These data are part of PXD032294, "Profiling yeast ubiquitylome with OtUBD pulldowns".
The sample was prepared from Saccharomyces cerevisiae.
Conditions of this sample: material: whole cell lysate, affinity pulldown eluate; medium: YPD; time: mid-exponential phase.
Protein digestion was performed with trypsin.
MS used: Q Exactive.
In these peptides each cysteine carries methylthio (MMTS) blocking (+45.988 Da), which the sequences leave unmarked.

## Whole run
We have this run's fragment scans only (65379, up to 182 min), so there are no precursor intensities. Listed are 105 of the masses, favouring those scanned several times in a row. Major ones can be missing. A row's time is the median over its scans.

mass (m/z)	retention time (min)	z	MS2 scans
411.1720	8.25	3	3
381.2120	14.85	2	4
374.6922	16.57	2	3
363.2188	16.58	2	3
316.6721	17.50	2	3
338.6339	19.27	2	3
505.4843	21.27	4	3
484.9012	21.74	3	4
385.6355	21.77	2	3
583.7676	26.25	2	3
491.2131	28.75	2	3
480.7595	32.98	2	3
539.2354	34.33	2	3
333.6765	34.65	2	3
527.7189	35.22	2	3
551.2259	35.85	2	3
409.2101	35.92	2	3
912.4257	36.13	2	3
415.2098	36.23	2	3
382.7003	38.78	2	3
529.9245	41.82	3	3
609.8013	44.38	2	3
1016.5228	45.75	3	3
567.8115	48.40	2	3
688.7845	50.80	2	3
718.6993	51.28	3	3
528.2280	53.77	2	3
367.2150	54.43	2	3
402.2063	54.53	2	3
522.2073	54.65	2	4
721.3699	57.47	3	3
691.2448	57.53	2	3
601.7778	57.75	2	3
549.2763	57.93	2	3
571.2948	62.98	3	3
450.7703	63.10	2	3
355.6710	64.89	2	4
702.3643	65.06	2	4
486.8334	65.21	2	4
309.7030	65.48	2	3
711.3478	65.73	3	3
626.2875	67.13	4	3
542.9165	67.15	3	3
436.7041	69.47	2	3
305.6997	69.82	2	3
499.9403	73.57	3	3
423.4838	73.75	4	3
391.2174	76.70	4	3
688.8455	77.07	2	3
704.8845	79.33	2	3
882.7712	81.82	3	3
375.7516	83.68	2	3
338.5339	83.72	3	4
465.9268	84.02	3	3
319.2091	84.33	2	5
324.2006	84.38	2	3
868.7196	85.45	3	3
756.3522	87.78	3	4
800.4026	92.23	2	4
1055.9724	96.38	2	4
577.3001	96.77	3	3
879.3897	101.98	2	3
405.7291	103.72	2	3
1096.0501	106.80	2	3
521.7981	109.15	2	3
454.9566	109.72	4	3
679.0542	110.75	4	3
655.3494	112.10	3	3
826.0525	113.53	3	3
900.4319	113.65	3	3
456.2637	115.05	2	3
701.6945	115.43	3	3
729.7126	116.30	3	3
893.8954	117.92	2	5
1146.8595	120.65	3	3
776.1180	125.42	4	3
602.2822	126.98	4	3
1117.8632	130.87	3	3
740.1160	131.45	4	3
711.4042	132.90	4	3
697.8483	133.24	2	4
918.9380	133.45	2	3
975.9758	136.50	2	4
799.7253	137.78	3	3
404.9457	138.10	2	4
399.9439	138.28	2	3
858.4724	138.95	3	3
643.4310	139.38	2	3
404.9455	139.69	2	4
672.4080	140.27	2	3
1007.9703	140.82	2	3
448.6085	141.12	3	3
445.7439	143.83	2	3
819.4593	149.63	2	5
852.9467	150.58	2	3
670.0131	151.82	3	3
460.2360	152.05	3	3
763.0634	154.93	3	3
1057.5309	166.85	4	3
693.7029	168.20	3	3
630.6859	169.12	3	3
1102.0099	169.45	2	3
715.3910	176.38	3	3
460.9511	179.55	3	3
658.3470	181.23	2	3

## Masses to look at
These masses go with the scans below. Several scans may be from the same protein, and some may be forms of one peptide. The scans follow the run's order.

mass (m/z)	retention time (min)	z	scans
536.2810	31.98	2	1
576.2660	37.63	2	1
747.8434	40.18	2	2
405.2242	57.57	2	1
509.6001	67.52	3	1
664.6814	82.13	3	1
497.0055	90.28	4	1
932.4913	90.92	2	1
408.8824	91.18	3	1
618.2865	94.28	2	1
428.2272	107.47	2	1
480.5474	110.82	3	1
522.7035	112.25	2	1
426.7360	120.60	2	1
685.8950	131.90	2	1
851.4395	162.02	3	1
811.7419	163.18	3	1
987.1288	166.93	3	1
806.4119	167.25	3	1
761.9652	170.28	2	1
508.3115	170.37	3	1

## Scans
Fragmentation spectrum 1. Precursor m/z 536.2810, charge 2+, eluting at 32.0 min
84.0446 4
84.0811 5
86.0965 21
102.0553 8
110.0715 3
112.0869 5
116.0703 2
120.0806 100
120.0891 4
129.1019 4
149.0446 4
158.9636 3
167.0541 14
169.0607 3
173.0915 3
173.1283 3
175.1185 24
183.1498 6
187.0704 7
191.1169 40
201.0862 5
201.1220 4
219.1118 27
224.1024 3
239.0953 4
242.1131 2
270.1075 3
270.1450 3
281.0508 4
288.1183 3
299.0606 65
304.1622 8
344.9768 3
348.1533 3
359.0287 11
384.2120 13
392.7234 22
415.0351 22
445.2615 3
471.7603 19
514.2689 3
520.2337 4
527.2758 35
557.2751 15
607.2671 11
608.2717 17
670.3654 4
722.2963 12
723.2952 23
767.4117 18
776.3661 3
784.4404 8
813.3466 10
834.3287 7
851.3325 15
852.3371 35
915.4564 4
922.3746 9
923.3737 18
Hits:
1. EGTPLENRR, probability 0.95
Peak assignments:
84.0446 4 E-H2O immonium
84.0811 5 ?
86.0965 21 L/I immonium
102.0553 8 a1
110.0715 3 ?
112.0869 5 R-NH3 immonium
116.0703 2 ?
120.0806 100 ?
120.0891 4 ?
129.1019 4 ?
149.0446 4 ?
158.9636 3 ?
167.0541 14 ?
169.0607 3 b2-H2O
173.0915 3 ?
173.1283 3 ?
175.1185 24 y1
183.1498 6 ?
187.0704 7 b2
191.1169 40 ?
201.0862 5 ?
201.1220 4 ?
219.1118 27 ?
224.1024 3 ?
239.0953 4 ?
242.1131 2 ?
270.1075 3 b3-H2O
270.1450 3 ?
281.0508 4 ?
288.1183 3 b3
299.0606 65 ?
304.1622 8 ?
344.9768 3 ?
348.1533 3 ?
359.0287 11 ?
384.2120 13 y6-NH3²⁺
392.7234 22 y6²⁺
415.0351 22 ?
445.2615 3 y3
471.7603 19 y8²⁺
514.2689 3 ?
520.2337 4 ?
527.2758 35 precursor-H2O²⁺
557.2751 15 y4-NH3
607.2671 11 ?
608.2717 17 ?
670.3654 4 y5-NH3
722.2963 12 ?
723.2952 23 ?
767.4117 18 y6-NH3
776.3661 3 ?
784.4404 8 y6
813.3466 10 ?
834.3287 7 ?
851.3325 15 ?
852.3371 35 ?
915.4564 4 ?
922.3746 9 ?
923.3737 18 ?
Probable second peptide in the scan: FAEDSSEER, charge 2, m/z 535.23; its peaks: 219.1118: b2, 304.1622: y2, 348.1533: b3, 520.2337: y4, 607.2671: y5, 722.2963: y6, 851.3325: y7, 922.3746: y8

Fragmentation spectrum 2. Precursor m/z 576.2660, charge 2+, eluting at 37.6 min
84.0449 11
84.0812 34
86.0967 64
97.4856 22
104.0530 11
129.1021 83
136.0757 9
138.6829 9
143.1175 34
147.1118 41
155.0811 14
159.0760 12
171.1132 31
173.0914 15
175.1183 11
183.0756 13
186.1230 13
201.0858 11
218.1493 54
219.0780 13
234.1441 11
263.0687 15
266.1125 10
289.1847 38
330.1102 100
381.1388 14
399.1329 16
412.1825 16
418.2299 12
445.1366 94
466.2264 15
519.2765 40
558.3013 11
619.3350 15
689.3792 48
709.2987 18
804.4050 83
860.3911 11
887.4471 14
Hits:
1. EAM[Oxidation]DLGTEAAK, probability 0.99
Peak assignments:
84.0449 11 E-H2O immonium
84.0812 34 K-NH3 immonium
86.0967 64 L/I immonium
97.4856 22 ?
104.0530 11 M immonium
129.1021 83 y1-H2O
136.0757 9 ?
138.6829 9 ?
143.1175 34 int LG-CO
147.1118 41 y1
155.0811 14 ?
159.0760 12 int GT
171.1132 31 int LG
173.0914 15 a2
175.1183 11 ?
183.0756 13 b2-H2O
186.1230 13 ?
201.0858 11 b2
218.1493 54 y2
219.0780 13 int AM[Oxidation]
234.1441 11 ?
263.0687 15 int M[Oxidation]D
266.1125 10 ?
289.1847 38 y3
330.1102 100 b3-H2O
381.1388 14 ?
399.1329 16 ?
412.1825 16 ?
418.2299 12 y4
445.1366 94 b4-H2O
466.2264 15 ?
519.2765 40 y5
558.3013 11 ?
619.3350 15 ?
689.3792 48 y7
709.2987 18 ?
804.4050 83 y8
860.3911 11 ?
887.4471 14 y9-CH4SO

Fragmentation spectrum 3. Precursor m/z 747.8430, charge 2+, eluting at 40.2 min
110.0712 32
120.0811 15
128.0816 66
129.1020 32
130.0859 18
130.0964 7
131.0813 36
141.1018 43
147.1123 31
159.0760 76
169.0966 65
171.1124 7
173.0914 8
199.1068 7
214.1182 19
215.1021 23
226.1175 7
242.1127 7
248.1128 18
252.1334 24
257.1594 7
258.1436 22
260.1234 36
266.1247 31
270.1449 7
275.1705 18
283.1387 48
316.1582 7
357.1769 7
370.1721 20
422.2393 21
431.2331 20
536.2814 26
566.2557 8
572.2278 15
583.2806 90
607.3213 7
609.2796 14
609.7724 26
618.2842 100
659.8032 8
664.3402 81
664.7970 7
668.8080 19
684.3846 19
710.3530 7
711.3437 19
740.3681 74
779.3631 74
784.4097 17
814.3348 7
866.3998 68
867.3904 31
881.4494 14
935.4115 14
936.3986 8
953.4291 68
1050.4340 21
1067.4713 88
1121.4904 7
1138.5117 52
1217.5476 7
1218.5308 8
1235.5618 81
Hits:
1. SATPANSSN[Deamidated]GANFQK, probability 0.99
Peak assignments:
110.0712 32 ?
120.0811 15 F immonium
128.0816 66 ?
129.1020 32 y1-H2O
130.0859 18 y1-NH3
130.0964 7 ?
131.0813 36 a2
141.1018 43 int PA-CO
147.1123 31 y1
159.0760 76 b2
169.0966 65 int PA
171.1124 7 int TP-CO
173.0914 8 int AT
199.1068 7 int TP
214.1182 19 ?
215.1021 23 ?
226.1175 7 ?
242.1127 7 b3-H2O
248.1128 18 ?
252.1334 24 int ATP-H2O
257.1594 7 y2-H2O
258.1436 22 y2-NH3
260.1234 36 b3
266.1247 31 ?
270.1449 7 int ATP
275.1705 18 y2
283.1387 48 int PAN
316.1582 7 ?
357.1769 7 b4
370.1721 20 int PANS
422.2393 21 y3
431.2331 20 ?
536.2814 26 y4
566.2557 8 ?
572.2278 15 int PANSSN[Deamidated]
583.2806 90 ?
607.3213 7 y5
609.2796 14 y12-H2O²⁺
609.7724 26 y12-NH3²⁺
618.2842 100 y12²⁺
659.8032 8 y13-H2O²⁺
664.3402 81 y6
664.7970 7 ?
668.8080 19 y13²⁺
684.3846 19 ?
710.3530 7 ?
711.3437 19 ?
740.3681 74 ?
779.3631 74 y7
784.4097 17 ?
814.3348 7 ?
866.3998 68 y8
867.3904 31 ?
881.4494 14 ?
935.4115 14 y9-H2O
936.3986 8 y9-NH3
953.4291 68 y9
1050.4340 21 ?
1067.4713 88 y10
1121.4904 7 y11-NH3
1138.5117 52 y11
1217.5476 7 y12-H2O
1218.5308 8 y12-NH3
1235.5618 81 y12

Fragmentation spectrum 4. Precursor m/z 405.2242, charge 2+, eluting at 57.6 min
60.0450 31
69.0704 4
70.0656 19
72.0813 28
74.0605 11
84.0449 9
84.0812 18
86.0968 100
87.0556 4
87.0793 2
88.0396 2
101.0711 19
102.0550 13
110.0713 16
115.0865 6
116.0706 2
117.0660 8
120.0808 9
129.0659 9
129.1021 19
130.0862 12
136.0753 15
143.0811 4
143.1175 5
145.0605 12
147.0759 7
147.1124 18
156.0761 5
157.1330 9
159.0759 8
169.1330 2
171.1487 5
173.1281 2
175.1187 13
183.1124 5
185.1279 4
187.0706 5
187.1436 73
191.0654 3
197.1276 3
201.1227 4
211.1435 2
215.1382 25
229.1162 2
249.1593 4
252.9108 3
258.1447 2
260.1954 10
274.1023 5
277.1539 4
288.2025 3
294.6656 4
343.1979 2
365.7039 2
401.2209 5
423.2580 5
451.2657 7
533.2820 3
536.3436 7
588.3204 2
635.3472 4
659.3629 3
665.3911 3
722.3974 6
Hits:
1. SGELYIK, probability 0.99
Peak assignments:
60.0450 31 a1
69.0704 4 ?
70.0656 19 ?
72.0813 28 ?
74.0605 11 ?
84.0449 9 E-H2O immonium
84.0812 18 K-NH3 immonium
86.0968 100 L/I immonium
87.0556 4 ?
87.0793 2 ?
88.0396 2 ?
101.0711 19 ?
102.0550 13 E immonium
110.0713 16 ?
115.0865 6 ?
116.0706 2 ?
117.0660 8 a2
120.0808 9 ?
129.0659 9 ?
129.1021 19 y1-H2O
130.0862 12 y1-NH3
136.0753 15 Y immonium
143.0811 4 ?
143.1175 5 ?
145.0605 12 b2
147.0759 7 ?
147.1124 18 y1
156.0761 5 ?
157.1330 9 ?
159.0759 8 ?
169.1330 2 ?
171.1487 5 ?
173.1281 2 ?
175.1187 13 ?
183.1124 5 ?
185.1279 4 ?
187.0706 5 ?
187.1436 73 ?
191.0654 3 ?
197.1276 3 ?
201.1227 4 ?
211.1435 2 ?
215.1382 25 ?
229.1162 2 ?
249.1593 4 ?
252.9108 3 ?
258.1447 2 ?
260.1954 10 y2
274.1023 5 b3
277.1539 4 ?
288.2025 3 ?
294.6656 4 ?
343.1979 2 ?
365.7039 2 ?
401.2209 5 ?
423.2580 5 y3
451.2657 7 ?
533.2820 3 ?
536.3436 7 y4
588.3204 2 ?
635.3472 4 ?
659.3629 3 ?
665.3911 3 y5
722.3974 6 y6

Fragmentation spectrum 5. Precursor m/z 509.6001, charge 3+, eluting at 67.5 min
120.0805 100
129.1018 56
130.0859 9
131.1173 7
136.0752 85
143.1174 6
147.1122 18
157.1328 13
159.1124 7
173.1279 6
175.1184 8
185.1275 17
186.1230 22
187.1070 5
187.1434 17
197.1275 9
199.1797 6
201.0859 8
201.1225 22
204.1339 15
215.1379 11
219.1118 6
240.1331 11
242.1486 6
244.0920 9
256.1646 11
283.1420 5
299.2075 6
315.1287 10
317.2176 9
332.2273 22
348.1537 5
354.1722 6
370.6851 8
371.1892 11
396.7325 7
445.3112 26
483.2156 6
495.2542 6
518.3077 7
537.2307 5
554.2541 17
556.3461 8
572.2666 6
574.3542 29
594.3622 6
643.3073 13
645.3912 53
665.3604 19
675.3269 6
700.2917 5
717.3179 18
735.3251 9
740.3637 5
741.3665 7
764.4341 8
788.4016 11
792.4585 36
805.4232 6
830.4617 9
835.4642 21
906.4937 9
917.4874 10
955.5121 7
Hits:
1. EKNEAYFAELGKK, probability 0.95
2. EKNEAYFAELKGK, probability 0.05
Peak assignments, taking the likeliest candidate:
120.0805 100 F immonium
129.1018 56 y1-H2O
130.0859 9 y1-NH3
131.1173 7 ?
136.0752 85 Y immonium
143.1174 6 ?
147.1122 18 y1
157.1328 13 ?
159.1124 7 ?
173.1279 6 ?
175.1184 8 ?
185.1275 17 ?
186.1230 22 int GK
187.1070 5 ?
187.1434 17 ?
197.1275 9 ?
199.1797 6 ?
201.0859 8 int EA
201.1225 22 ?
204.1339 15 ?
215.1379 11 ?
219.1118 6 int FA
240.1331 11 b2-H2O
242.1486 6 ?
244.0920 9 int NE
256.1646 11 ?
283.1420 5 ?
299.2075 6 int LGK
315.1287 10 int NEA
317.2176 9 ?
332.2273 22 y3
348.1537 5 int FAE
354.1722 6 b3-H2O
370.6851 8 ?
371.1892 11 int AELG
396.7325 7 y7²⁺
445.3112 26 y4
483.2156 6 b4-H2O
495.2542 6 ?
518.3077 7 ?
537.2307 5 ?
554.2541 17 b5-H2O
556.3461 8 y5-H2O
572.2666 6 b5
574.3542 29 y5
594.3622 6 ?
643.3073 13 ?
645.3912 53 y6
665.3604 19 ?
675.3269 6 ?
700.2917 5 ?
717.3179 18 b6-H2O
735.3251 9 b6
740.3637 5 ?
741.3665 7 ?
764.4341 8 ?
788.4016 11 ?
792.4585 36 y7
805.4232 6 ?
830.4617 9 ?
835.4642 21 ?
906.4937 9 ?
917.4874 10 ?
955.5121 7 y8

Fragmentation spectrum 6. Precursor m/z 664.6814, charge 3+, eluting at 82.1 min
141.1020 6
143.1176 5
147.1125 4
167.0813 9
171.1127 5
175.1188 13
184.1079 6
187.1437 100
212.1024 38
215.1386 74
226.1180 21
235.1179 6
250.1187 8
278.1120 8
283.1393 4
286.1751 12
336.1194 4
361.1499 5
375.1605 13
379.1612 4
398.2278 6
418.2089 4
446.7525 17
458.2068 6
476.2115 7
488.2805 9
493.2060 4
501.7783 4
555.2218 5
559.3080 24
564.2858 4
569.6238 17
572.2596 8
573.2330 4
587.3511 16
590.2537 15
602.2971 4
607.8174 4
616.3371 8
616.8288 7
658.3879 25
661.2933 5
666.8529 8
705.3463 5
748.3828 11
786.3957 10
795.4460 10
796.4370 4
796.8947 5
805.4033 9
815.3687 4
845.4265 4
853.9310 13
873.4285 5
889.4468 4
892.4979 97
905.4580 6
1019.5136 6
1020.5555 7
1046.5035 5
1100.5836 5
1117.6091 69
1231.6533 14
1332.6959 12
Hits:
1. TLAPNYTNPQPHAVLAER, probability 0.99
Peak assignments:
141.1020 6 ?
143.1176 5 int AV-CO
147.1125 4 ?
167.0813 9 ?
171.1127 5 int AV
175.1188 13 y1
184.1079 6 int PN-CO
187.1437 100 a2
212.1024 38 int PN
215.1386 74 b2
226.1180 21 int PQ
235.1179 6 int PH
250.1187 8 int NY-CO
278.1120 8 int NY
283.1393 4 int APN
286.1751 12 b3
336.1194 4 ?
361.1499 5 int NYT-H2O
375.1605 13 ?
379.1612 4 int NYT
398.2278 6 y7²⁺
418.2089 4 ?
446.7525 17 y8²⁺
458.2068 6 ?
476.2115 7 int PNYT
488.2805 9 y4
493.2060 4 int NYTN
501.7783 4 y9-H2O²⁺
555.2218 5 ?
559.3080 24 y10²⁺
564.2858 4 ?
569.6238 17 y15³⁺
572.2596 8 ?
573.2330 4 ?
587.3511 16 y5
590.2537 15 int PNYTN
602.2971 4 ?
607.8174 4 y11-NH3²⁺
616.3371 8 ?
616.8288 7 ?
658.3879 25 y6
661.2933 5 ?
666.8529 8 y12²⁺
705.3463 5 ?
748.3828 11 y13²⁺
786.3957 10 ?
795.4460 10 y7
796.4370 4 ?
796.8947 5 y14-NH3²⁺
805.4033 9 y14²⁺
815.3687 4 ?
845.4265 4 y15-NH3²⁺
853.9310 13 y15²⁺
873.4285 5 ?
889.4468 4 y16²⁺
892.4979 97 y8
905.4580 6 ?
1019.5136 6 ?
1020.5555 7 y9
1046.5035 5 ?
1100.5836 5 y10-NH3
1117.6091 69 y10
1231.6533 14 y11
1332.6959 12 y12

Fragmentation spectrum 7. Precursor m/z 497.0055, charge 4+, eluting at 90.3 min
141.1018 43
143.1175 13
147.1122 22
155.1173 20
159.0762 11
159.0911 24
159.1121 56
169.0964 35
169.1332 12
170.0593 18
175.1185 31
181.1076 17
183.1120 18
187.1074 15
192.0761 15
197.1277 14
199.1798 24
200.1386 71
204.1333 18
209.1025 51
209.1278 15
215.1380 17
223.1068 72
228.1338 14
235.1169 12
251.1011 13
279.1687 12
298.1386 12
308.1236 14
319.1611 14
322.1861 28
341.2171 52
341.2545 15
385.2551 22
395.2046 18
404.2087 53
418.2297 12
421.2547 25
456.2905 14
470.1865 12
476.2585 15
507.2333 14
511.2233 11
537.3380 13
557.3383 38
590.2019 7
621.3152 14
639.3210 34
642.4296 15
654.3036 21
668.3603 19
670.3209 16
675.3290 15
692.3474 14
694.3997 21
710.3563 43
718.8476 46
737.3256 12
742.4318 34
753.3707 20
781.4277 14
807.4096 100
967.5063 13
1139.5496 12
Hits:
1. NLIAHPAEGDWSHTAPLR, probability 0.99
Peak assignments:
141.1018 43 ?
143.1175 13 ?
147.1122 22 ?
155.1173 20 ?
159.0762 11 ?
159.0911 24 W immonium
159.1121 56 ?
169.0964 35 ?
169.1332 12 ?
170.0593 18 ?
175.1185 31 y1
181.1076 17 ?
183.1120 18 ?
187.1074 15 ?
192.0761 15 ?
197.1277 14 ?
199.1798 24 ?
200.1386 71 a2
204.1333 18 ?
209.1025 51 ?
209.1278 15 ?
215.1380 17 ?
223.1068 72 ?
228.1338 14 b2
235.1169 12 ?
251.1011 13 ?
279.1687 12 ?
298.1386 12 int PAE
308.1236 14 ?
319.1611 14 ?
322.1861 28 int IAH
341.2171 52 b3
341.2545 15 ?
385.2551 22 y3
395.2046 18 ?
404.2087 53 ?
418.2297 12 ?
421.2547 25 ?
456.2905 14 y4
470.1865 12 int PAEGD
476.2585 15 ?
507.2333 14 ?
511.2233 11 ?
537.3380 13 ?
557.3383 38 y5
590.2019 7 ?
621.3152 14 ?
639.3210 34 ?
642.4296 15 ?
654.3036 21 ?
668.3603 19 ?
670.3209 16 y12²⁺
675.3290 15 ?
692.3474 14 ?
694.3997 21 y6
710.3563 43 ?
718.8476 46 y13²⁺
737.3256 12 ?
742.4318 34 ?
753.3707 20 ?
781.4277 14 y7
807.4096 100 ?
967.5063 13 y8
1139.5496 12 y10

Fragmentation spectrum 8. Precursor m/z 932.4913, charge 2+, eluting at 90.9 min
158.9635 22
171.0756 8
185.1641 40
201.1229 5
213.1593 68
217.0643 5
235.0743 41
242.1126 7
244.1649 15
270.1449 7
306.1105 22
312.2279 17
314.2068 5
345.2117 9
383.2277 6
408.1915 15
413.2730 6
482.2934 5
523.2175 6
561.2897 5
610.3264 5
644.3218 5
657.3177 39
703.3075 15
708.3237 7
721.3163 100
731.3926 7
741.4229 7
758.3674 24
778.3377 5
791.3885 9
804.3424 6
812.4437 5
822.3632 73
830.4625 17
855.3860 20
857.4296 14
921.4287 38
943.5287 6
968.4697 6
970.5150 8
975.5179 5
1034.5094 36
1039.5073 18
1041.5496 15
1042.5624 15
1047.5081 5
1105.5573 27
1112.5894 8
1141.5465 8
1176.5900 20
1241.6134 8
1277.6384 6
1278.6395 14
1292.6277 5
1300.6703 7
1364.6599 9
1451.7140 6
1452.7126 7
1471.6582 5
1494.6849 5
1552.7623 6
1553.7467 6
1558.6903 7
Hits:
1. VIVTSSTAALVTPTDM[Oxidation]NK, probability 0.99
Peak assignments:
158.9635 22 ?
171.0756 8 ?
185.1641 40 a2
201.1229 5 int VT
213.1593 68 b2
217.0643 5 ?
235.0743 41 ?
242.1126 7 ?
244.1649 15 ?
270.1449 7 ?
306.1105 22 ?
312.2279 17 b3
314.2068 5 int IVT
345.2117 9 ?
383.2277 6 ?
408.1915 15 y3
413.2730 6 b4
482.2934 5 b5-H2O
523.2175 6 y4
561.2897 5 ?
610.3264 5 ?
644.3218 5 ?
657.3177 39 y6-CH4SO
703.3075 15 y6-H2O
708.3237 7 ?
721.3163 100 y6
731.3926 7 ?
741.4229 7 b8-H2O
758.3674 24 y7-CH4SO
778.3377 5 ?
791.3885 9 ?
804.3424 6 y7-H2O
812.4437 5 b9-H2O
822.3632 73 y7
830.4625 17 b9
855.3860 20 ?
857.4296 14 y8-CH4SO
921.4287 38 y8
943.5287 6 b10
968.4697 6 ?
970.5150 8 y9-CH4SO
975.5179 5 ?
1034.5094 36 y9
1039.5073 18 ?
1041.5496 15 y10-CH4SO
1042.5624 15 ?
1047.5081 5 ?
1105.5573 27 y10
1112.5894 8 y11-CH4SO
1141.5465 8 ?
1176.5900 20 y11
1241.6134 8 ?
1277.6384 6 y12
1278.6395 14 ?
1292.6277 5 ?
1300.6703 7 y13-CH4SO
1364.6599 9 y13
1451.7140 6 y14
1452.7126 7 y14 13C
1471.6582 5 ?
1494.6849 5 ?
1552.7623 6 y15
1553.7467 6 ?
1558.6903 7 ?

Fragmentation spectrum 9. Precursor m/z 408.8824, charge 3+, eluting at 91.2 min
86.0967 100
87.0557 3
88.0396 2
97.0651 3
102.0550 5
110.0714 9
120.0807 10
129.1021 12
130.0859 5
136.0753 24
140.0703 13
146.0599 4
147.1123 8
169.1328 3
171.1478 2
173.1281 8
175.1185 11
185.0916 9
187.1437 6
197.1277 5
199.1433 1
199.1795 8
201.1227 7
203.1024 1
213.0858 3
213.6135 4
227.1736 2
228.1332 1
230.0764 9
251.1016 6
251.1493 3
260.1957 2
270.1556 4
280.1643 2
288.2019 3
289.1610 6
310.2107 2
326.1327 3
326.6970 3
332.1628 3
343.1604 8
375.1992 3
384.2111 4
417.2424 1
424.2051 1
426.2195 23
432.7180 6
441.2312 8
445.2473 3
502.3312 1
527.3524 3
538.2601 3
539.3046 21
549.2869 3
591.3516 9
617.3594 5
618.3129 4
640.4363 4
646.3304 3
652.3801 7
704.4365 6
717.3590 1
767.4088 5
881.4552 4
Hits:
1. ETINDILHNR, probability 0.99
Peak assignments:
86.0967 100 L/I immonium
87.0557 3 N immonium
88.0396 2 D immonium
97.0651 3 ?
102.0550 5 a1
110.0714 9 H immonium
120.0807 10 ?
129.1021 12 ?
130.0859 5 ?
136.0753 24 ?
140.0703 13 ?
146.0599 4 ?
147.1123 8 ?
169.1328 3 ?
171.1478 2 ?
173.1281 8 ?
175.1185 11 y1
185.0916 9 ?
187.1437 6 ?
197.1277 5 ?
199.1433 1 ?
199.1795 8 int IL-CO
201.1227 7 ?
203.1024 1 a2
213.0858 3 b2-H2O
213.6135 4 y3²⁺
227.1736 2 int IL
228.1332 1 int IN
230.0764 9 int ND
251.1016 6 ?
251.1493 3 int LH
260.1957 2 ?
270.1556 4 y4²⁺
280.1643 2 ?
288.2019 3 ?
289.1610 6 y2
310.2107 2 ?
326.1327 3 ?
326.6970 3 y5²⁺
332.1628 3 ?
343.1604 8 int IND
375.1992 3 ?
384.2111 4 y6²⁺
417.2424 1 ?
424.2051 1 ?
426.2195 23 y3
432.7180 6 y7-NH3²⁺
441.2312 8 y7²⁺
445.2473 3 ?
502.3312 1 ?
527.3524 3 ?
538.2601 3 ?
539.3046 21 y4
549.2869 3 ?
591.3516 9 ?
617.3594 5 ?
618.3129 4 ?
640.4363 4 ?
646.3304 3 ?
652.3801 7 ?
704.4365 6 ?
717.3590 1 ?
767.4088 5 y6
881.4552 4 y7

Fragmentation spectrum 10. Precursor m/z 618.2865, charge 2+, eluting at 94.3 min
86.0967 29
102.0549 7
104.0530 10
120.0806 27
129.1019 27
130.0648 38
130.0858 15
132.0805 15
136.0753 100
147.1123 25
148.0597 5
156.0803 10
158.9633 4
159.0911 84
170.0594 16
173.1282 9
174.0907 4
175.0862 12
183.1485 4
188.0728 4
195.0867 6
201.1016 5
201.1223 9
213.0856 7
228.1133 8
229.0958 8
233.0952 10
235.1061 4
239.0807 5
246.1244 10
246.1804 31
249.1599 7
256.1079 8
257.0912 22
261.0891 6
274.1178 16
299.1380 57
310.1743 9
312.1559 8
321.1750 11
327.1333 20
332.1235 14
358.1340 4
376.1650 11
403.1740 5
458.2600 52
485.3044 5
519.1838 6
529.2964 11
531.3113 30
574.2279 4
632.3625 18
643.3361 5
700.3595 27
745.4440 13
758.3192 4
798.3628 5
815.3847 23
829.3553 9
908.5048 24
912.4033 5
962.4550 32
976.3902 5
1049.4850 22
Hits:
1. WSFDGNAPDVK, probability 0.99
Peak assignments:
86.0967 29 ?
102.0549 7 ?
104.0530 10 ?
120.0806 27 F immonium
129.1019 27 y1-H2O
130.0648 38 ?
130.0858 15 y1-NH3
132.0805 15 ?
136.0753 100 ?
147.1123 25 y1
148.0597 5 ?
156.0803 10 ?
158.9633 4 ?
159.0911 84 W immonium
170.0594 16 ?
173.1282 9 ?
174.0907 4 ?
175.0862 12 ?
183.1485 4 ?
188.0728 4 ?
195.0867 6 ?
201.1016 5 ?
201.1223 9 ?
213.0856 7 ?
228.1133 8 ?
229.0958 8 ?
233.0952 10 ?
235.1061 4 ?
239.0807 5 ?
246.1244 10 a2
246.1804 31 y2
249.1599 7 ?
256.1079 8 b2-H2O
257.0912 22 ?
261.0891 6 ?
274.1178 16 b2
299.1380 57 ?
310.1743 9 ?
312.1559 8 int PDV
321.1750 11 ?
327.1333 20 ?
332.1235 14 ?
358.1340 4 int DGNA
376.1650 11 ?
403.1740 5 b3-H2O
458.2600 52 y4
485.3044 5 ?
519.1838 6 ?
529.2964 11 y5
531.3113 30 ?
574.2279 4 ?
632.3625 18 ?
643.3361 5 y6
700.3595 27 y7
745.4440 13 ?
758.3192 4 ?
798.3628 5 y8-NH3
815.3847 23 y8
829.3553 9 ?
908.5048 24 ?
912.4033 5 ?
962.4550 32 y9
976.3902 5 ?
1049.4850 22 y10

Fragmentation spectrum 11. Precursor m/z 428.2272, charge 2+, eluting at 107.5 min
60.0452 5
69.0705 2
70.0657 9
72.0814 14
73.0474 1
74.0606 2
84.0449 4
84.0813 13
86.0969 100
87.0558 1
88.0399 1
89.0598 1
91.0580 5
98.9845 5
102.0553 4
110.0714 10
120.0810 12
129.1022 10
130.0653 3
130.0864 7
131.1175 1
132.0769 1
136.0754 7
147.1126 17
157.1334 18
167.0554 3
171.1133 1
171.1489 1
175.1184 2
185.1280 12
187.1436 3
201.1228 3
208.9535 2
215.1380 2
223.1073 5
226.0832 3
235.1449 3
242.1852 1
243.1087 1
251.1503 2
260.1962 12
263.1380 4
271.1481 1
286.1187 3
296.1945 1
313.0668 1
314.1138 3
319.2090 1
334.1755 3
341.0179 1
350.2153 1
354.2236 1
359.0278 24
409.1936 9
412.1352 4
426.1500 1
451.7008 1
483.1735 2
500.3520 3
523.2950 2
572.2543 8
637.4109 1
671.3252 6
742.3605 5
Hits:
1. LAVYCLK, probability 0.99
Peak assignments:
60.0452 5 ?
69.0705 2 ?
70.0657 9 ?
72.0814 14 V immonium
73.0474 1 ?
74.0606 2 ?
84.0449 4 ?
84.0813 13 K-NH3 immonium
86.0969 100 L/I immonium
87.0558 1 ?
88.0399 1 ?
89.0598 1 ?
91.0580 5 ?
98.9845 5 ?
102.0553 4 ?
110.0714 10 ?
120.0810 12 ?
129.1022 10 y1-H2O
130.0653 3 ?
130.0864 7 y1-NH3
131.1175 1 ?
132.0769 1 ?
136.0754 7 Y immonium
147.1126 17 y1
157.1334 18 a2
167.0554 3 ?
171.1133 1 int AV
171.1489 1 ?
175.1184 2 ?
185.1280 12 b2
187.1436 3 ?
201.1228 3 ?
208.9535 2 ?
215.1380 2 ?
223.1073 5 ?
226.0832 3 ?
235.1449 3 int VY-CO
242.1852 1 y2-H2O
243.1087 1 ?
251.1503 2 ?
260.1962 12 y2
263.1380 4 int VY
271.1481 1 ?
286.1187 3 ?
296.1945 1 ?
313.0668 1 int YC
314.1138 3 ?
319.2090 1 ?
334.1755 3 int AVY
341.0179 1 ?
350.2153 1 ?
354.2236 1 ?
359.0278 24 ?
409.1936 9 y3
412.1352 4 int VYC
426.1500 1 int YCL
451.7008 1 ?
483.1735 2 int AVYC
500.3520 3 ?
523.2950 2 ?
572.2543 8 y4
637.4109 1 ?
671.3252 6 y5
742.3605 5 y6

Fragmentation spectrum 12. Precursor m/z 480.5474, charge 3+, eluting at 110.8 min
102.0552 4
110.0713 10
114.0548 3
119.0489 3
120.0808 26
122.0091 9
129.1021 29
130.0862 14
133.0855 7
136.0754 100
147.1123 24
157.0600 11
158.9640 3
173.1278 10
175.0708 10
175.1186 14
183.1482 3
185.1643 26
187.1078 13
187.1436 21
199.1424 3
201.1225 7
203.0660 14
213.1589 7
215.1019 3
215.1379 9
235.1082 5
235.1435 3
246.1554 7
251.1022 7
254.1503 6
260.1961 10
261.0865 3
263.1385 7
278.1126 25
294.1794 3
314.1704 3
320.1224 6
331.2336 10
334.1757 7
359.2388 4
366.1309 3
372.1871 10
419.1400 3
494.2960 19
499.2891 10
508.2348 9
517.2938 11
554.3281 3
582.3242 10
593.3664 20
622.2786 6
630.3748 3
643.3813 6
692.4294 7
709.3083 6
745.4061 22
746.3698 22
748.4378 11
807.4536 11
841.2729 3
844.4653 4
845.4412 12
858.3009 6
Hits:
1. KGEGPLCSNCLAR, probability 0.90
Peak assignments:
102.0552 4 E immonium
110.0713 10 ?
114.0548 3 ?
119.0489 3 ?
120.0808 26 ?
122.0091 9 ?
129.1021 29 ?
130.0862 14 ?
133.0855 7 ?
136.0754 100 ?
147.1123 24 ?
157.0600 11 ?
158.9640 3 ?
173.1278 10 ?
175.0708 10 ?
175.1186 14 y1
183.1482 3 ?
185.1643 26 ?
187.1078 13 ?
187.1436 21 ?
199.1424 3 ?
201.1225 7 ?
203.0660 14 ?
213.1589 7 ?
215.1019 3 ?
215.1379 9 ?
235.1082 5 ?
235.1435 3 ?
246.1554 7 y2
251.1022 7 ?
254.1503 6 ?
260.1961 10 ?
261.0865 3 ?
263.1385 7 ?
278.1126 25 ?
294.1794 3 ?
314.1704 3 ?
320.1224 6 ?
331.2336 10 ?
334.1757 7 ?
359.2388 4 y3
366.1309 3 ?
372.1871 10 b4
419.1400 3 ?
494.2960 19 ?
499.2891 10 ?
508.2348 9 y4
517.2938 11 ?
554.3281 3 a6
582.3242 10 b6
593.3664 20 ?
622.2786 6 y5
630.3748 3 ?
643.3813 6 ?
692.4294 7 ?
709.3083 6 y6
745.4061 22 ?
746.3698 22 ?
748.4378 11 ?
807.4536 11 ?
841.2729 3 y7-NH3
844.4653 4 ?
845.4412 12 ?
858.3009 6 y7

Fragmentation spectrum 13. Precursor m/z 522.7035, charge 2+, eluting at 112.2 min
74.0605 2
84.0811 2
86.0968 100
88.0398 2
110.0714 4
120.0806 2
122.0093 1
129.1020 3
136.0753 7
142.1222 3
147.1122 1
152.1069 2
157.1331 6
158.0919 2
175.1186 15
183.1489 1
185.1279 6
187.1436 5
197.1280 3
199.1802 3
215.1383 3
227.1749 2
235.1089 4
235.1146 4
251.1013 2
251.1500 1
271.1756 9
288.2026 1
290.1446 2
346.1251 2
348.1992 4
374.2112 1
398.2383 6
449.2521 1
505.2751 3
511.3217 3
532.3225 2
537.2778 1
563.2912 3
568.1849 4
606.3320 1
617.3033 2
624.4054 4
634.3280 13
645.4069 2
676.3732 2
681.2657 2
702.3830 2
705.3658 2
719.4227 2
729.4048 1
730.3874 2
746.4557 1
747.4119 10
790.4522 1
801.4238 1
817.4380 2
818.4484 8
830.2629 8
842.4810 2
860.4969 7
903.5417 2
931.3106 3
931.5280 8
Hits:
1. LTCLCEDR, probability 0.99
Peak assignments:
74.0605 2 T immonium
84.0811 2 ?
86.0968 100 L/I immonium
88.0398 2 D immonium
110.0714 4 ?
120.0806 2 ?
122.0093 1 ?
129.1020 3 ?
136.0753 7 ?
142.1222 3 ?
147.1122 1 ?
152.1069 2 ?
157.1331 6 ?
158.0919 2 y1-NH3
175.1186 15 y1
183.1489 1 ?
185.1279 6 ?
187.1436 5 a2
197.1280 3 b2-H2O
199.1802 3 ?
215.1383 3 b2
227.1749 2 ?
235.1089 4 ?
235.1146 4 ?
251.1013 2 ?
251.1500 1 ?
271.1756 9 ?
288.2026 1 ?
290.1446 2 y2
346.1251 2 b3-H2O
348.1992 4 ?
374.2112 1 ?
398.2383 6 ?
449.2521 1 ?
505.2751 3 ?
511.3217 3 ?
532.3225 2 ?
537.2778 1 ?
563.2912 3 ?
568.1849 4 y4
606.3320 1 ?
617.3033 2 ?
624.4054 4 ?
634.3280 13 ?
645.4069 2 ?
676.3732 2 ?
681.2657 2 y5
702.3830 2 ?
705.3658 2 ?
719.4227 2 ?
729.4048 1 ?
730.3874 2 ?
746.4557 1 ?
747.4119 10 ?
790.4522 1 ?
801.4238 1 ?
817.4380 2 ?
818.4484 8 ?
830.2629 8 y6
842.4810 2 ?
860.4969 7 ?
903.5417 2 ?
931.3106 3 y7
931.5280 8 ?

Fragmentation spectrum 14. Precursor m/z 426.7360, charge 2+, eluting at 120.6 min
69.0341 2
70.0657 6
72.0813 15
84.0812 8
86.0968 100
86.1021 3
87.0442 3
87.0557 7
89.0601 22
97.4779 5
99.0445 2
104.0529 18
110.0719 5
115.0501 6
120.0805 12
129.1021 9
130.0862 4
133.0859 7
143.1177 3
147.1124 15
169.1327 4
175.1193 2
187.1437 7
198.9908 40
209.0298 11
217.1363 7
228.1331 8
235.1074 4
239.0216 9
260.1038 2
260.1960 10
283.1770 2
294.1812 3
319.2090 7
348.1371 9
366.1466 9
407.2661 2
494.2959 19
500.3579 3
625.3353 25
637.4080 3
Hits:
1. GGLMSFIK, probability 0.99
Peak assignments:
69.0341 2 ?
70.0657 6 ?
72.0813 15 ?
84.0812 8 K-NH3 immonium
86.0968 100 L/I immonium
86.1021 3 ?
87.0442 3 ?
87.0557 7 a2
89.0601 22 ?
97.4779 5 ?
99.0445 2 ?
104.0529 18 M immonium
110.0719 5 ?
115.0501 6 b2
120.0805 12 F immonium
129.1021 9 y1-H2O
130.0862 4 y1-NH3
133.0859 7 ?
143.1177 3 ?
147.1124 15 y1
169.1327 4 ?
175.1193 2 ?
187.1437 7 ?
198.9908 40 ?
209.0298 11 ?
217.1363 7 ?
228.1331 8 b3
235.1074 4 int SF
239.0216 9 ?
260.1038 2 ?
260.1960 10 y2
283.1770 2 ?
294.1812 3 ?
319.2090 7 ?
348.1371 9 int MSF-H2O
366.1466 9 int MSF
407.2661 2 y3
494.2959 19 y4
500.3579 3 ?
625.3353 25 y5
637.4080 3 ?

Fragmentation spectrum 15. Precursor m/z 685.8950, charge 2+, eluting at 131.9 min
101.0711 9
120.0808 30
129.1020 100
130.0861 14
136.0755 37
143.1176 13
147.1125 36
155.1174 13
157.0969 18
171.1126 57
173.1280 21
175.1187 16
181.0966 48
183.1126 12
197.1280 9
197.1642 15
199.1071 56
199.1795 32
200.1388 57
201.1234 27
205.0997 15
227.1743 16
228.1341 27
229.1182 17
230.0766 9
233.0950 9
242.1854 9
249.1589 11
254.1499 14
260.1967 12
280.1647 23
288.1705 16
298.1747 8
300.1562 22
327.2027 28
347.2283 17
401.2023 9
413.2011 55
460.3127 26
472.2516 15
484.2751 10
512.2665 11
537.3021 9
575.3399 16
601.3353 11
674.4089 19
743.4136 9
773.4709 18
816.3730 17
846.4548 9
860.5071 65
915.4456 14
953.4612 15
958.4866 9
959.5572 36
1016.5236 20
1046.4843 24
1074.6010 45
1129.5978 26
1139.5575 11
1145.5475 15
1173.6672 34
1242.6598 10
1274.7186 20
Hits:
1. KLLGFQFYNLK, probability 0.90
Peak assignments:
101.0711 9 Q immonium
120.0808 30 F immonium
129.1020 100 y1-H2O
130.0861 14 y1-NH3
136.0755 37 Y immonium
143.1176 13 ?
147.1125 36 y1
155.1174 13 ?
157.0969 18 ?
171.1126 57 ?
173.1280 21 ?
175.1187 16 ?
181.0966 48 ?
183.1126 12 ?
197.1280 9 ?
197.1642 15 ?
199.1071 56 ?
199.1795 32 ?
200.1388 57 ?
201.1234 27 ?
205.0997 15 ?
227.1743 16 ?
228.1341 27 ?
229.1182 17 ?
230.0766 9 ?
233.0950 9 ?
242.1854 9 b2
249.1589 11 ?
254.1499 14 ?
260.1967 12 y2
280.1647 23 ?
288.1705 16 ?
298.1747 8 ?
300.1562 22 ?
327.2027 28 ?
347.2283 17 ?
401.2023 9 ?
413.2011 55 ?
460.3127 26 ?
472.2516 15 ?
484.2751 10 ?
512.2665 11 ?
537.3021 9 y4
575.3399 16 ?
601.3353 11 ?
674.4089 19 ?
743.4136 9 ?
773.4709 18 ?
816.3730 17 ?
846.4548 9 ?
860.5071 65 ?
915.4456 14 ?
953.4612 15 ?
958.4866 9 ?
959.5572 36 ?
1016.5236 20 y8
1046.4843 24 ?
1074.6010 45 ?
1129.5978 26 y9
1139.5575 11 ?
1145.5475 15 ?
1173.6672 34 ?
1242.6598 10 ?
1274.7186 20 ?

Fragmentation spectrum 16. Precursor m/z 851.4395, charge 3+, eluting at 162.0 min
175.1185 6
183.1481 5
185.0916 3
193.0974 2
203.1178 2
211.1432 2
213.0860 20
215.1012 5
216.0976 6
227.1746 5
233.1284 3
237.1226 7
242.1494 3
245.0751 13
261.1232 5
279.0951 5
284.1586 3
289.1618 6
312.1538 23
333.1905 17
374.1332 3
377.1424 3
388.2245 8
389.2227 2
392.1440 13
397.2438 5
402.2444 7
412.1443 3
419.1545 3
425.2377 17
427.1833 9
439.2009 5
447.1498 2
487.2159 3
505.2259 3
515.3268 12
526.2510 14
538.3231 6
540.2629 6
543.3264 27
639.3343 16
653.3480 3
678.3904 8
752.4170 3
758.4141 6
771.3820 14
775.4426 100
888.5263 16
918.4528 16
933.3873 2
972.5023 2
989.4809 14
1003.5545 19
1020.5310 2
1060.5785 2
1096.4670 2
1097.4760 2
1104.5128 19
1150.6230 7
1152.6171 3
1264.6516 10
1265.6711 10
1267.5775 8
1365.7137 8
Hits:
1. VDPDVIIGYNTTNFDIPYLLNR, probability 0.99
Peak assignments:
175.1185 6 y1
183.1481 5 int IP-CO
185.0916 3 int DP-CO
193.0974 2 ?
203.1178 2 ?
211.1432 2 int IP
213.0860 20 int DP
215.1012 5 b2
216.0976 6 int NT
227.1746 5 int II
233.1284 3 int PY-CO
237.1226 7 ?
242.1494 3 ?
245.0751 13 ?
261.1232 5 int PY
279.0951 5 ?
284.1586 3 a3
289.1618 6 y2
312.1538 23 b3
333.1905 17 ?
374.1332 3 ?
377.1424 3 int NFD
388.2245 8 y6²⁺
389.2227 2 ?
392.1440 13 ?
397.2438 5 ?
402.2444 7 y3
412.1443 3 ?
419.1545 3 ?
425.2377 17 int PDVI
427.1833 9 b4
439.2009 5 ?
447.1498 2 ?
487.2159 3 ?
505.2259 3 ?
515.3268 12 y4
526.2510 14 b5
538.3231 6 int PDVII
540.2629 6 ?
543.3264 27 ?
639.3343 16 b6
653.3480 3 ?
678.3904 8 y5
752.4170 3 b7
758.4141 6 y6-NH3
771.3820 14 ?
775.4426 100 y6
888.5263 16 y7
918.4528 16 ?
933.3873 2 ?
972.5023 2 b9
989.4809 14 ?
1003.5545 19 y8
1020.5310 2 ?
1060.5785 2 ?
1096.4670 2 ?
1097.4760 2 ?
1104.5128 19 ?
1150.6230 7 y9
1152.6171 3 ?
1264.6516 10 y10
1265.6711 10 ?
1267.5775 8 ?
1365.7137 8 y11

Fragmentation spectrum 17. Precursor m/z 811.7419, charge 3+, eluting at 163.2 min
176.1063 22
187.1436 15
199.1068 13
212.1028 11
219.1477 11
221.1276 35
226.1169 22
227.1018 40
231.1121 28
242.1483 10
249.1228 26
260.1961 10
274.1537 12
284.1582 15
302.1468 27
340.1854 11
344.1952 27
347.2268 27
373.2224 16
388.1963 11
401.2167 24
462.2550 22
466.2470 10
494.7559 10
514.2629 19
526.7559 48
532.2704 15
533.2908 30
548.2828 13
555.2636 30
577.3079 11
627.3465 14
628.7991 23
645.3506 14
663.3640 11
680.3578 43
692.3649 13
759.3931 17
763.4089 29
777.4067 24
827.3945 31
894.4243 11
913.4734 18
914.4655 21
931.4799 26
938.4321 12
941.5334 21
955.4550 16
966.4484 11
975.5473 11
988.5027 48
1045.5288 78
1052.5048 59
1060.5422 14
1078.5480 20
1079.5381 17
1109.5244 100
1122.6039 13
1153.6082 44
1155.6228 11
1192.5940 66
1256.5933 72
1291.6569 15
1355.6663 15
Hits:
1. FTLSTINPGFVFGPQM[Oxidation]FADSLK, probability 0.99
Peak assignments:
176.1063 22 ?
187.1436 15 ?
199.1068 13 ?
212.1028 11 int NP
219.1477 11 ?
221.1276 35 a2
226.1169 22 int PQ
227.1018 40 ?
231.1121 28 b2-H2O
242.1483 10 ?
249.1228 26 b2
260.1961 10 y2
274.1537 12 ?
284.1582 15 ?
302.1468 27 int PGF
340.1854 11 ?
344.1952 27 b3-H2O
347.2268 27 y3
373.2224 16 ?
388.1963 11 ?
401.2167 24 int PGFV
462.2550 22 y4
466.2470 10 ?
494.7559 10 y9-CH4SO²⁺
514.2629 19 ?
526.7559 48 y9²⁺
532.2704 15 b5-H2O
533.2908 30 y5
548.2828 13 int PGFVF
555.2636 30 y10²⁺
577.3079 11 ?
627.3465 14 ?
628.7991 23 y11²⁺
645.3506 14 b6-H2O
663.3640 11 b6
680.3578 43 y6
692.3649 13 ?
759.3931 17 b7-H2O
763.4089 29 ?
777.4067 24 b7
827.3945 31 y7
894.4243 11 ?
913.4734 18 b9-H2O
914.4655 21 b9-NH3
931.4799 26 b9
938.4321 12 y8-NH3
941.5334 21 ?
955.4550 16 y8
966.4484 11 ?
975.5473 11 ?
988.5027 48 y9-CH4SO
1045.5288 78 y10-CH4SO
1052.5048 59 y9
1060.5422 14 b10-H2O
1078.5480 20 b10
1079.5381 17 ?
1109.5244 100 y10
1122.6039 13 ?
1153.6082 44 ?
1155.6228 11 ?
1192.5940 66 y11-CH4SO
1256.5933 72 y11
1291.6569 15 y12-CH4SO
1355.6663 15 y12

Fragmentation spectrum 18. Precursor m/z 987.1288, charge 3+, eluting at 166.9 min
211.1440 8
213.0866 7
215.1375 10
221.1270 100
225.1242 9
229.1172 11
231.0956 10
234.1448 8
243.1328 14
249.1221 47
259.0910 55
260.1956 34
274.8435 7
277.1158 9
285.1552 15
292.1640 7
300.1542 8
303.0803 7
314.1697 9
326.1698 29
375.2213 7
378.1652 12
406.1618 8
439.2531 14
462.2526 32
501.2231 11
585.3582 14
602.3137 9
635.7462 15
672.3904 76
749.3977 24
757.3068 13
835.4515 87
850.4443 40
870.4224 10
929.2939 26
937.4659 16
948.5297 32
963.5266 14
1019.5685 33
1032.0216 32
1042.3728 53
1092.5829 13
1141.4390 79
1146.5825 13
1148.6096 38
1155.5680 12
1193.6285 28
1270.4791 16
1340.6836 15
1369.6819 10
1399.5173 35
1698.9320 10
Hits:
1. [Acetyl]-M[Oxidation]DDDHEQLVEELEAVEAIYPDLLSK, probability 0.90
Peak assignments:
211.1440 8 ?
213.0866 7 ?
215.1375 10 ?
221.1270 100 ?
225.1242 9 ?
229.1172 11 ?
231.0956 10 ?
234.1448 8 y2
243.1328 14 ?
249.1221 47 ?
259.0910 55 ?
260.1956 34 ?
274.8435 7 ?
277.1158 9 ?
285.1552 15 ?
292.1640 7 ?
300.1542 8 int EAV
303.0803 7 ?
314.1697 9 int LEA
326.1698 29 int PDL
375.2213 7 ?
378.1652 12 ?
406.1618 8 ?
439.2531 14 int PDLL
462.2526 32 ?
501.2231 11 ?
585.3582 14 ?
602.3137 9 ?
635.7462 15 b10²⁺
672.3904 76 y6
749.3977 24 ?
757.3068 13 ?
835.4515 87 y7
850.4443 40 ?
870.4224 10 ?
929.2939 26 b7
937.4659 16 ?
948.5297 32 y8
963.5266 14 ?
1019.5685 33 y9
1032.0216 32 ?
1042.3728 53 b8
1092.5829 13 ?
1141.4390 79 b9
1146.5825 13 ?
1148.6096 38 y10
1155.5680 12 ?
1193.6285 28 ?
1270.4791 16 b10
1340.6836 15 ?
1369.6819 10 ?
1399.5173 35 b11
1698.9320 10 ?

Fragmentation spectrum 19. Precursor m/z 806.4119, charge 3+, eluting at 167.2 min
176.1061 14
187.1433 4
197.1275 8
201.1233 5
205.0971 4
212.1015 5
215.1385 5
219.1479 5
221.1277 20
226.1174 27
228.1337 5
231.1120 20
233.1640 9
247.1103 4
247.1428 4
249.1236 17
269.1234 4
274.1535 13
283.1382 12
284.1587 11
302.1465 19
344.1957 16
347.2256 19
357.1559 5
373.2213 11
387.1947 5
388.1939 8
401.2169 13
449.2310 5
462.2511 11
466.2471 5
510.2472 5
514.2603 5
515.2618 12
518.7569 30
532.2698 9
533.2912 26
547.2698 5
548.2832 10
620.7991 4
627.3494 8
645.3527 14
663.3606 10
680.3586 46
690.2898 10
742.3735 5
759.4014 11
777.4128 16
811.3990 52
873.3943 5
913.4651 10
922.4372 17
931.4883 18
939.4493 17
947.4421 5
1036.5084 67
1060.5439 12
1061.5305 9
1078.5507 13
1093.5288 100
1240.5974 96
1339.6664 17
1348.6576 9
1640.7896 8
Compared with scan 17, this peptide measures about 15.99 Da lighter. The peaks in common include scan 17's b6, b7, b9, b10, y3, y4, y5 and y6. Shifted by that mass, divided by the ion's charge: that scan's y7 to 811.3990, y8 to 939.4493, y9 to 1036.5084, y9²⁺ to 518.7569, y10 to 1093.5288.
Hits:
1. FTLSTINPGFVFGPQMFADSLK, probability 0.99
Peak assignments:
176.1061 14 ?
187.1433 4 int TL-CO
197.1275 8 int TL-H2O
201.1233 5 int LS
205.0971 4 int GF
212.1015 5 int NP
215.1385 5 int TL
219.1479 5 int FV-CO
221.1277 20 a2
226.1174 27 int PQ
228.1337 5 int IN
231.1120 20 b2-H2O
233.1640 9 ?
247.1103 4 ?
247.1428 4 int FV
249.1236 17 b2
269.1234 4 int NPG
274.1535 13 ?
283.1382 12 int GPQ
284.1587 11 ?
302.1465 19 int PGF
344.1957 16 b3-H2O
347.2256 19 y3
357.1559 5 int PQM
373.2213 11 ?
387.1947 5 ?
388.1939 8 ?
401.2169 13 int PGFV
449.2310 5 b4
462.2511 11 y4
466.2471 5 ?
510.2472 5 y9-NH3²⁺
514.2603 5 ?
515.2618 12 ?
518.7569 30 y9²⁺
532.2698 9 b5-H2O
533.2912 26 y5
547.2698 5 y10²⁺
548.2832 10 int PGFVF
620.7991 4 y11²⁺
627.3494 8 ?
645.3527 14 b6-H2O
663.3606 10 b6
680.3586 46 y6
690.2898 10 int PQMFAD
742.3735 5 ?
759.4014 11 b7-H2O
777.4128 16 b7
811.3990 52 y7
873.3943 5 ?
913.4651 10 b9-H2O
922.4372 17 y8-NH3
931.4883 18 b9
939.4493 17 y8
947.4421 5 ?
1036.5084 67 y9
1060.5439 12 b10-H2O
1061.5305 9 b10-NH3
1078.5507 13 b10
1093.5288 100 y10
1240.5974 96 y11
1339.6664 17 y12
1348.6576 9 ?
1640.7896 8 y15

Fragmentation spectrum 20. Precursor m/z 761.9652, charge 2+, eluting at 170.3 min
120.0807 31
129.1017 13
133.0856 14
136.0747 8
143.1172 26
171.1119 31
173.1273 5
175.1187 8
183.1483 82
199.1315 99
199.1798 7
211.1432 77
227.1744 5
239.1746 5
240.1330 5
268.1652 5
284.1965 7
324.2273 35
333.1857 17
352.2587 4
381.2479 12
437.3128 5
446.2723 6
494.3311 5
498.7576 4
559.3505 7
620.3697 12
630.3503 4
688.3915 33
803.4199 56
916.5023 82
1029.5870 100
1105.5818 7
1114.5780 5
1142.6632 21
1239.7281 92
Hits:
1. GILPIILDELISAR, probability 0.99
Peak assignments:
120.0807 31 ?
129.1017 13 ?
133.0856 14 ?
136.0747 8 ?
143.1172 26 a2
171.1119 31 b2
173.1273 5 ?
175.1187 8 y1
183.1483 82 int LP-CO
199.1315 99 ?
199.1798 7 int IL-CO
211.1432 77 int LP
227.1744 5 int IL
239.1746 5 ?
240.1330 5 ?
268.1652 5 ?
284.1965 7 b3
324.2273 35 int ILP
333.1857 17 y3
352.2587 4 ?
381.2479 12 b4
437.3128 5 int ILPI
446.2723 6 y4
494.3311 5 b5
498.7576 4 ?
559.3505 7 y5
620.3697 12 y11²⁺
630.3503 4 ?
688.3915 33 y6
803.4199 56 y7
916.5023 82 y8
1029.5870 100 y9
1105.5818 7 ?
1114.5780 5 ?
1142.6632 21 y10
1239.7281 92 y11

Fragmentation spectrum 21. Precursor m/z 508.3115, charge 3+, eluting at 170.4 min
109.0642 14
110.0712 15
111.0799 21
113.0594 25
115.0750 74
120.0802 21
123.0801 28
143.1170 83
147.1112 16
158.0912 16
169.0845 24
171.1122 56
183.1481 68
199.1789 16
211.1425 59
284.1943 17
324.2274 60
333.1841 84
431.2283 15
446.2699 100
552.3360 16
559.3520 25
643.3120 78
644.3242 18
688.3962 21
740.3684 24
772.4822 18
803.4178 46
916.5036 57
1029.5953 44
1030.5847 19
The same neutral mass as scan 20, in a different charge state and at about the same time. Recurring here: that scan's b3, y3, y4, y5, y6, y7, y8 and y9.
Hits:
1. GILPIILDELISAR, probability 0.99
Peak assignments:
109.0642 14 ?
110.0712 15 ?
111.0799 21 ?
113.0594 25 ?
115.0750 74 ?
120.0802 21 ?
123.0801 28 ?
143.1170 83 a2
147.1112 16 ?
158.0912 16 y1-NH3
169.0845 24 ?
171.1122 56 b2
183.1481 68 int LP-CO
199.1789 16 ?
211.1425 59 int LP
284.1943 17 b3
324.2274 60 int ILP
333.1841 84 y3
431.2283 15 ?
446.2699 100 y4
552.3360 16 int PIILD
559.3520 25 y5
643.3120 78 ?
644.3242 18 ?
688.3962 21 y6
740.3684 24 ?
772.4822 18 ?
803.4178 46 y7
916.5036 57 y8
1029.5953 44 y9
1030.5847 19 ?

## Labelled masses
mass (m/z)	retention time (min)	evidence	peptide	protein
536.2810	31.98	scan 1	EGTPLENRR	GCS1
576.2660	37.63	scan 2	EAM[Oxidation]DLGTEAAK	POL3
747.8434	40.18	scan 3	SATPANSSN[Deamidated]GANFQK	GCS1
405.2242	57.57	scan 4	SGELYIK	POL3
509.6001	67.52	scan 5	EKNEAYFAELGKK	GCS1
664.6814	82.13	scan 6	TLAPNYTNPQPHAVLAER	POL3
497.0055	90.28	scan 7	NLIAHPAEGDWSHTAPLR	POL3
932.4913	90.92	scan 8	VIVTSSTAALVTPTDM[Oxidation]NK	ARI1
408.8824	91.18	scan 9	ETINDILHNR	POL3
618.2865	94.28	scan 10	WSFDGNAPDVK	ERG9
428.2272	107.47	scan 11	LAVYCLK	POL3
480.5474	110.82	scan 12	KGEGPLCSNCLAR	POL3
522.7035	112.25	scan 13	LTCLCEDR	GCS1
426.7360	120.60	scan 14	GGLMSFIK	POL3
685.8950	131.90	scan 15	KLLGFQFYNLK	ARI1
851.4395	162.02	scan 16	VDPDVIIGYNTTNFDIPYLLNR	POL3
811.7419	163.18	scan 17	FTLSTINPGFVFGPQM[Oxidation]FADSLK	ARI1
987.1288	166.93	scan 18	[Acetyl]-M[Oxidation]DDDHEQLVEELEAVEAIYPDLLSK	YIH1
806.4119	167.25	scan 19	FTLSTINPGFVFGPQMFADSLK	ARI1
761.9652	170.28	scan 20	GILPIILDELISAR	POL3
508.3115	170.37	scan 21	GILPIILDELISAR	POL3

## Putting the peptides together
- Scans 1, 3, 5 and 13: 4 peptides of ADP-ribosylation factor GTPase-activating protein GCS1 (GCS1, P35197). These scans cover residues 118-125 and 159-195 of its 352 residues.
- Scans 2, 4, 6, 7, 9, 11, 12, 14, 16, 20 and 21: 10 peptides of DNA polymerase delta catalytic subunit (POL3, P15436). These scans cover residues 299-316, 393-414, 513-519, 661-674, 777-787, 872-881, 892-909, 997-1004 and 1018-1037 of its 1097 residues.
- Scans 8, 15, 17 and 19: 3 peptides of NADPH-dependent aldehyde reductase ARI1 (ARI1, P53111). These scans cover residues 126-143, 193-214 and 320-330 of its 347 residues.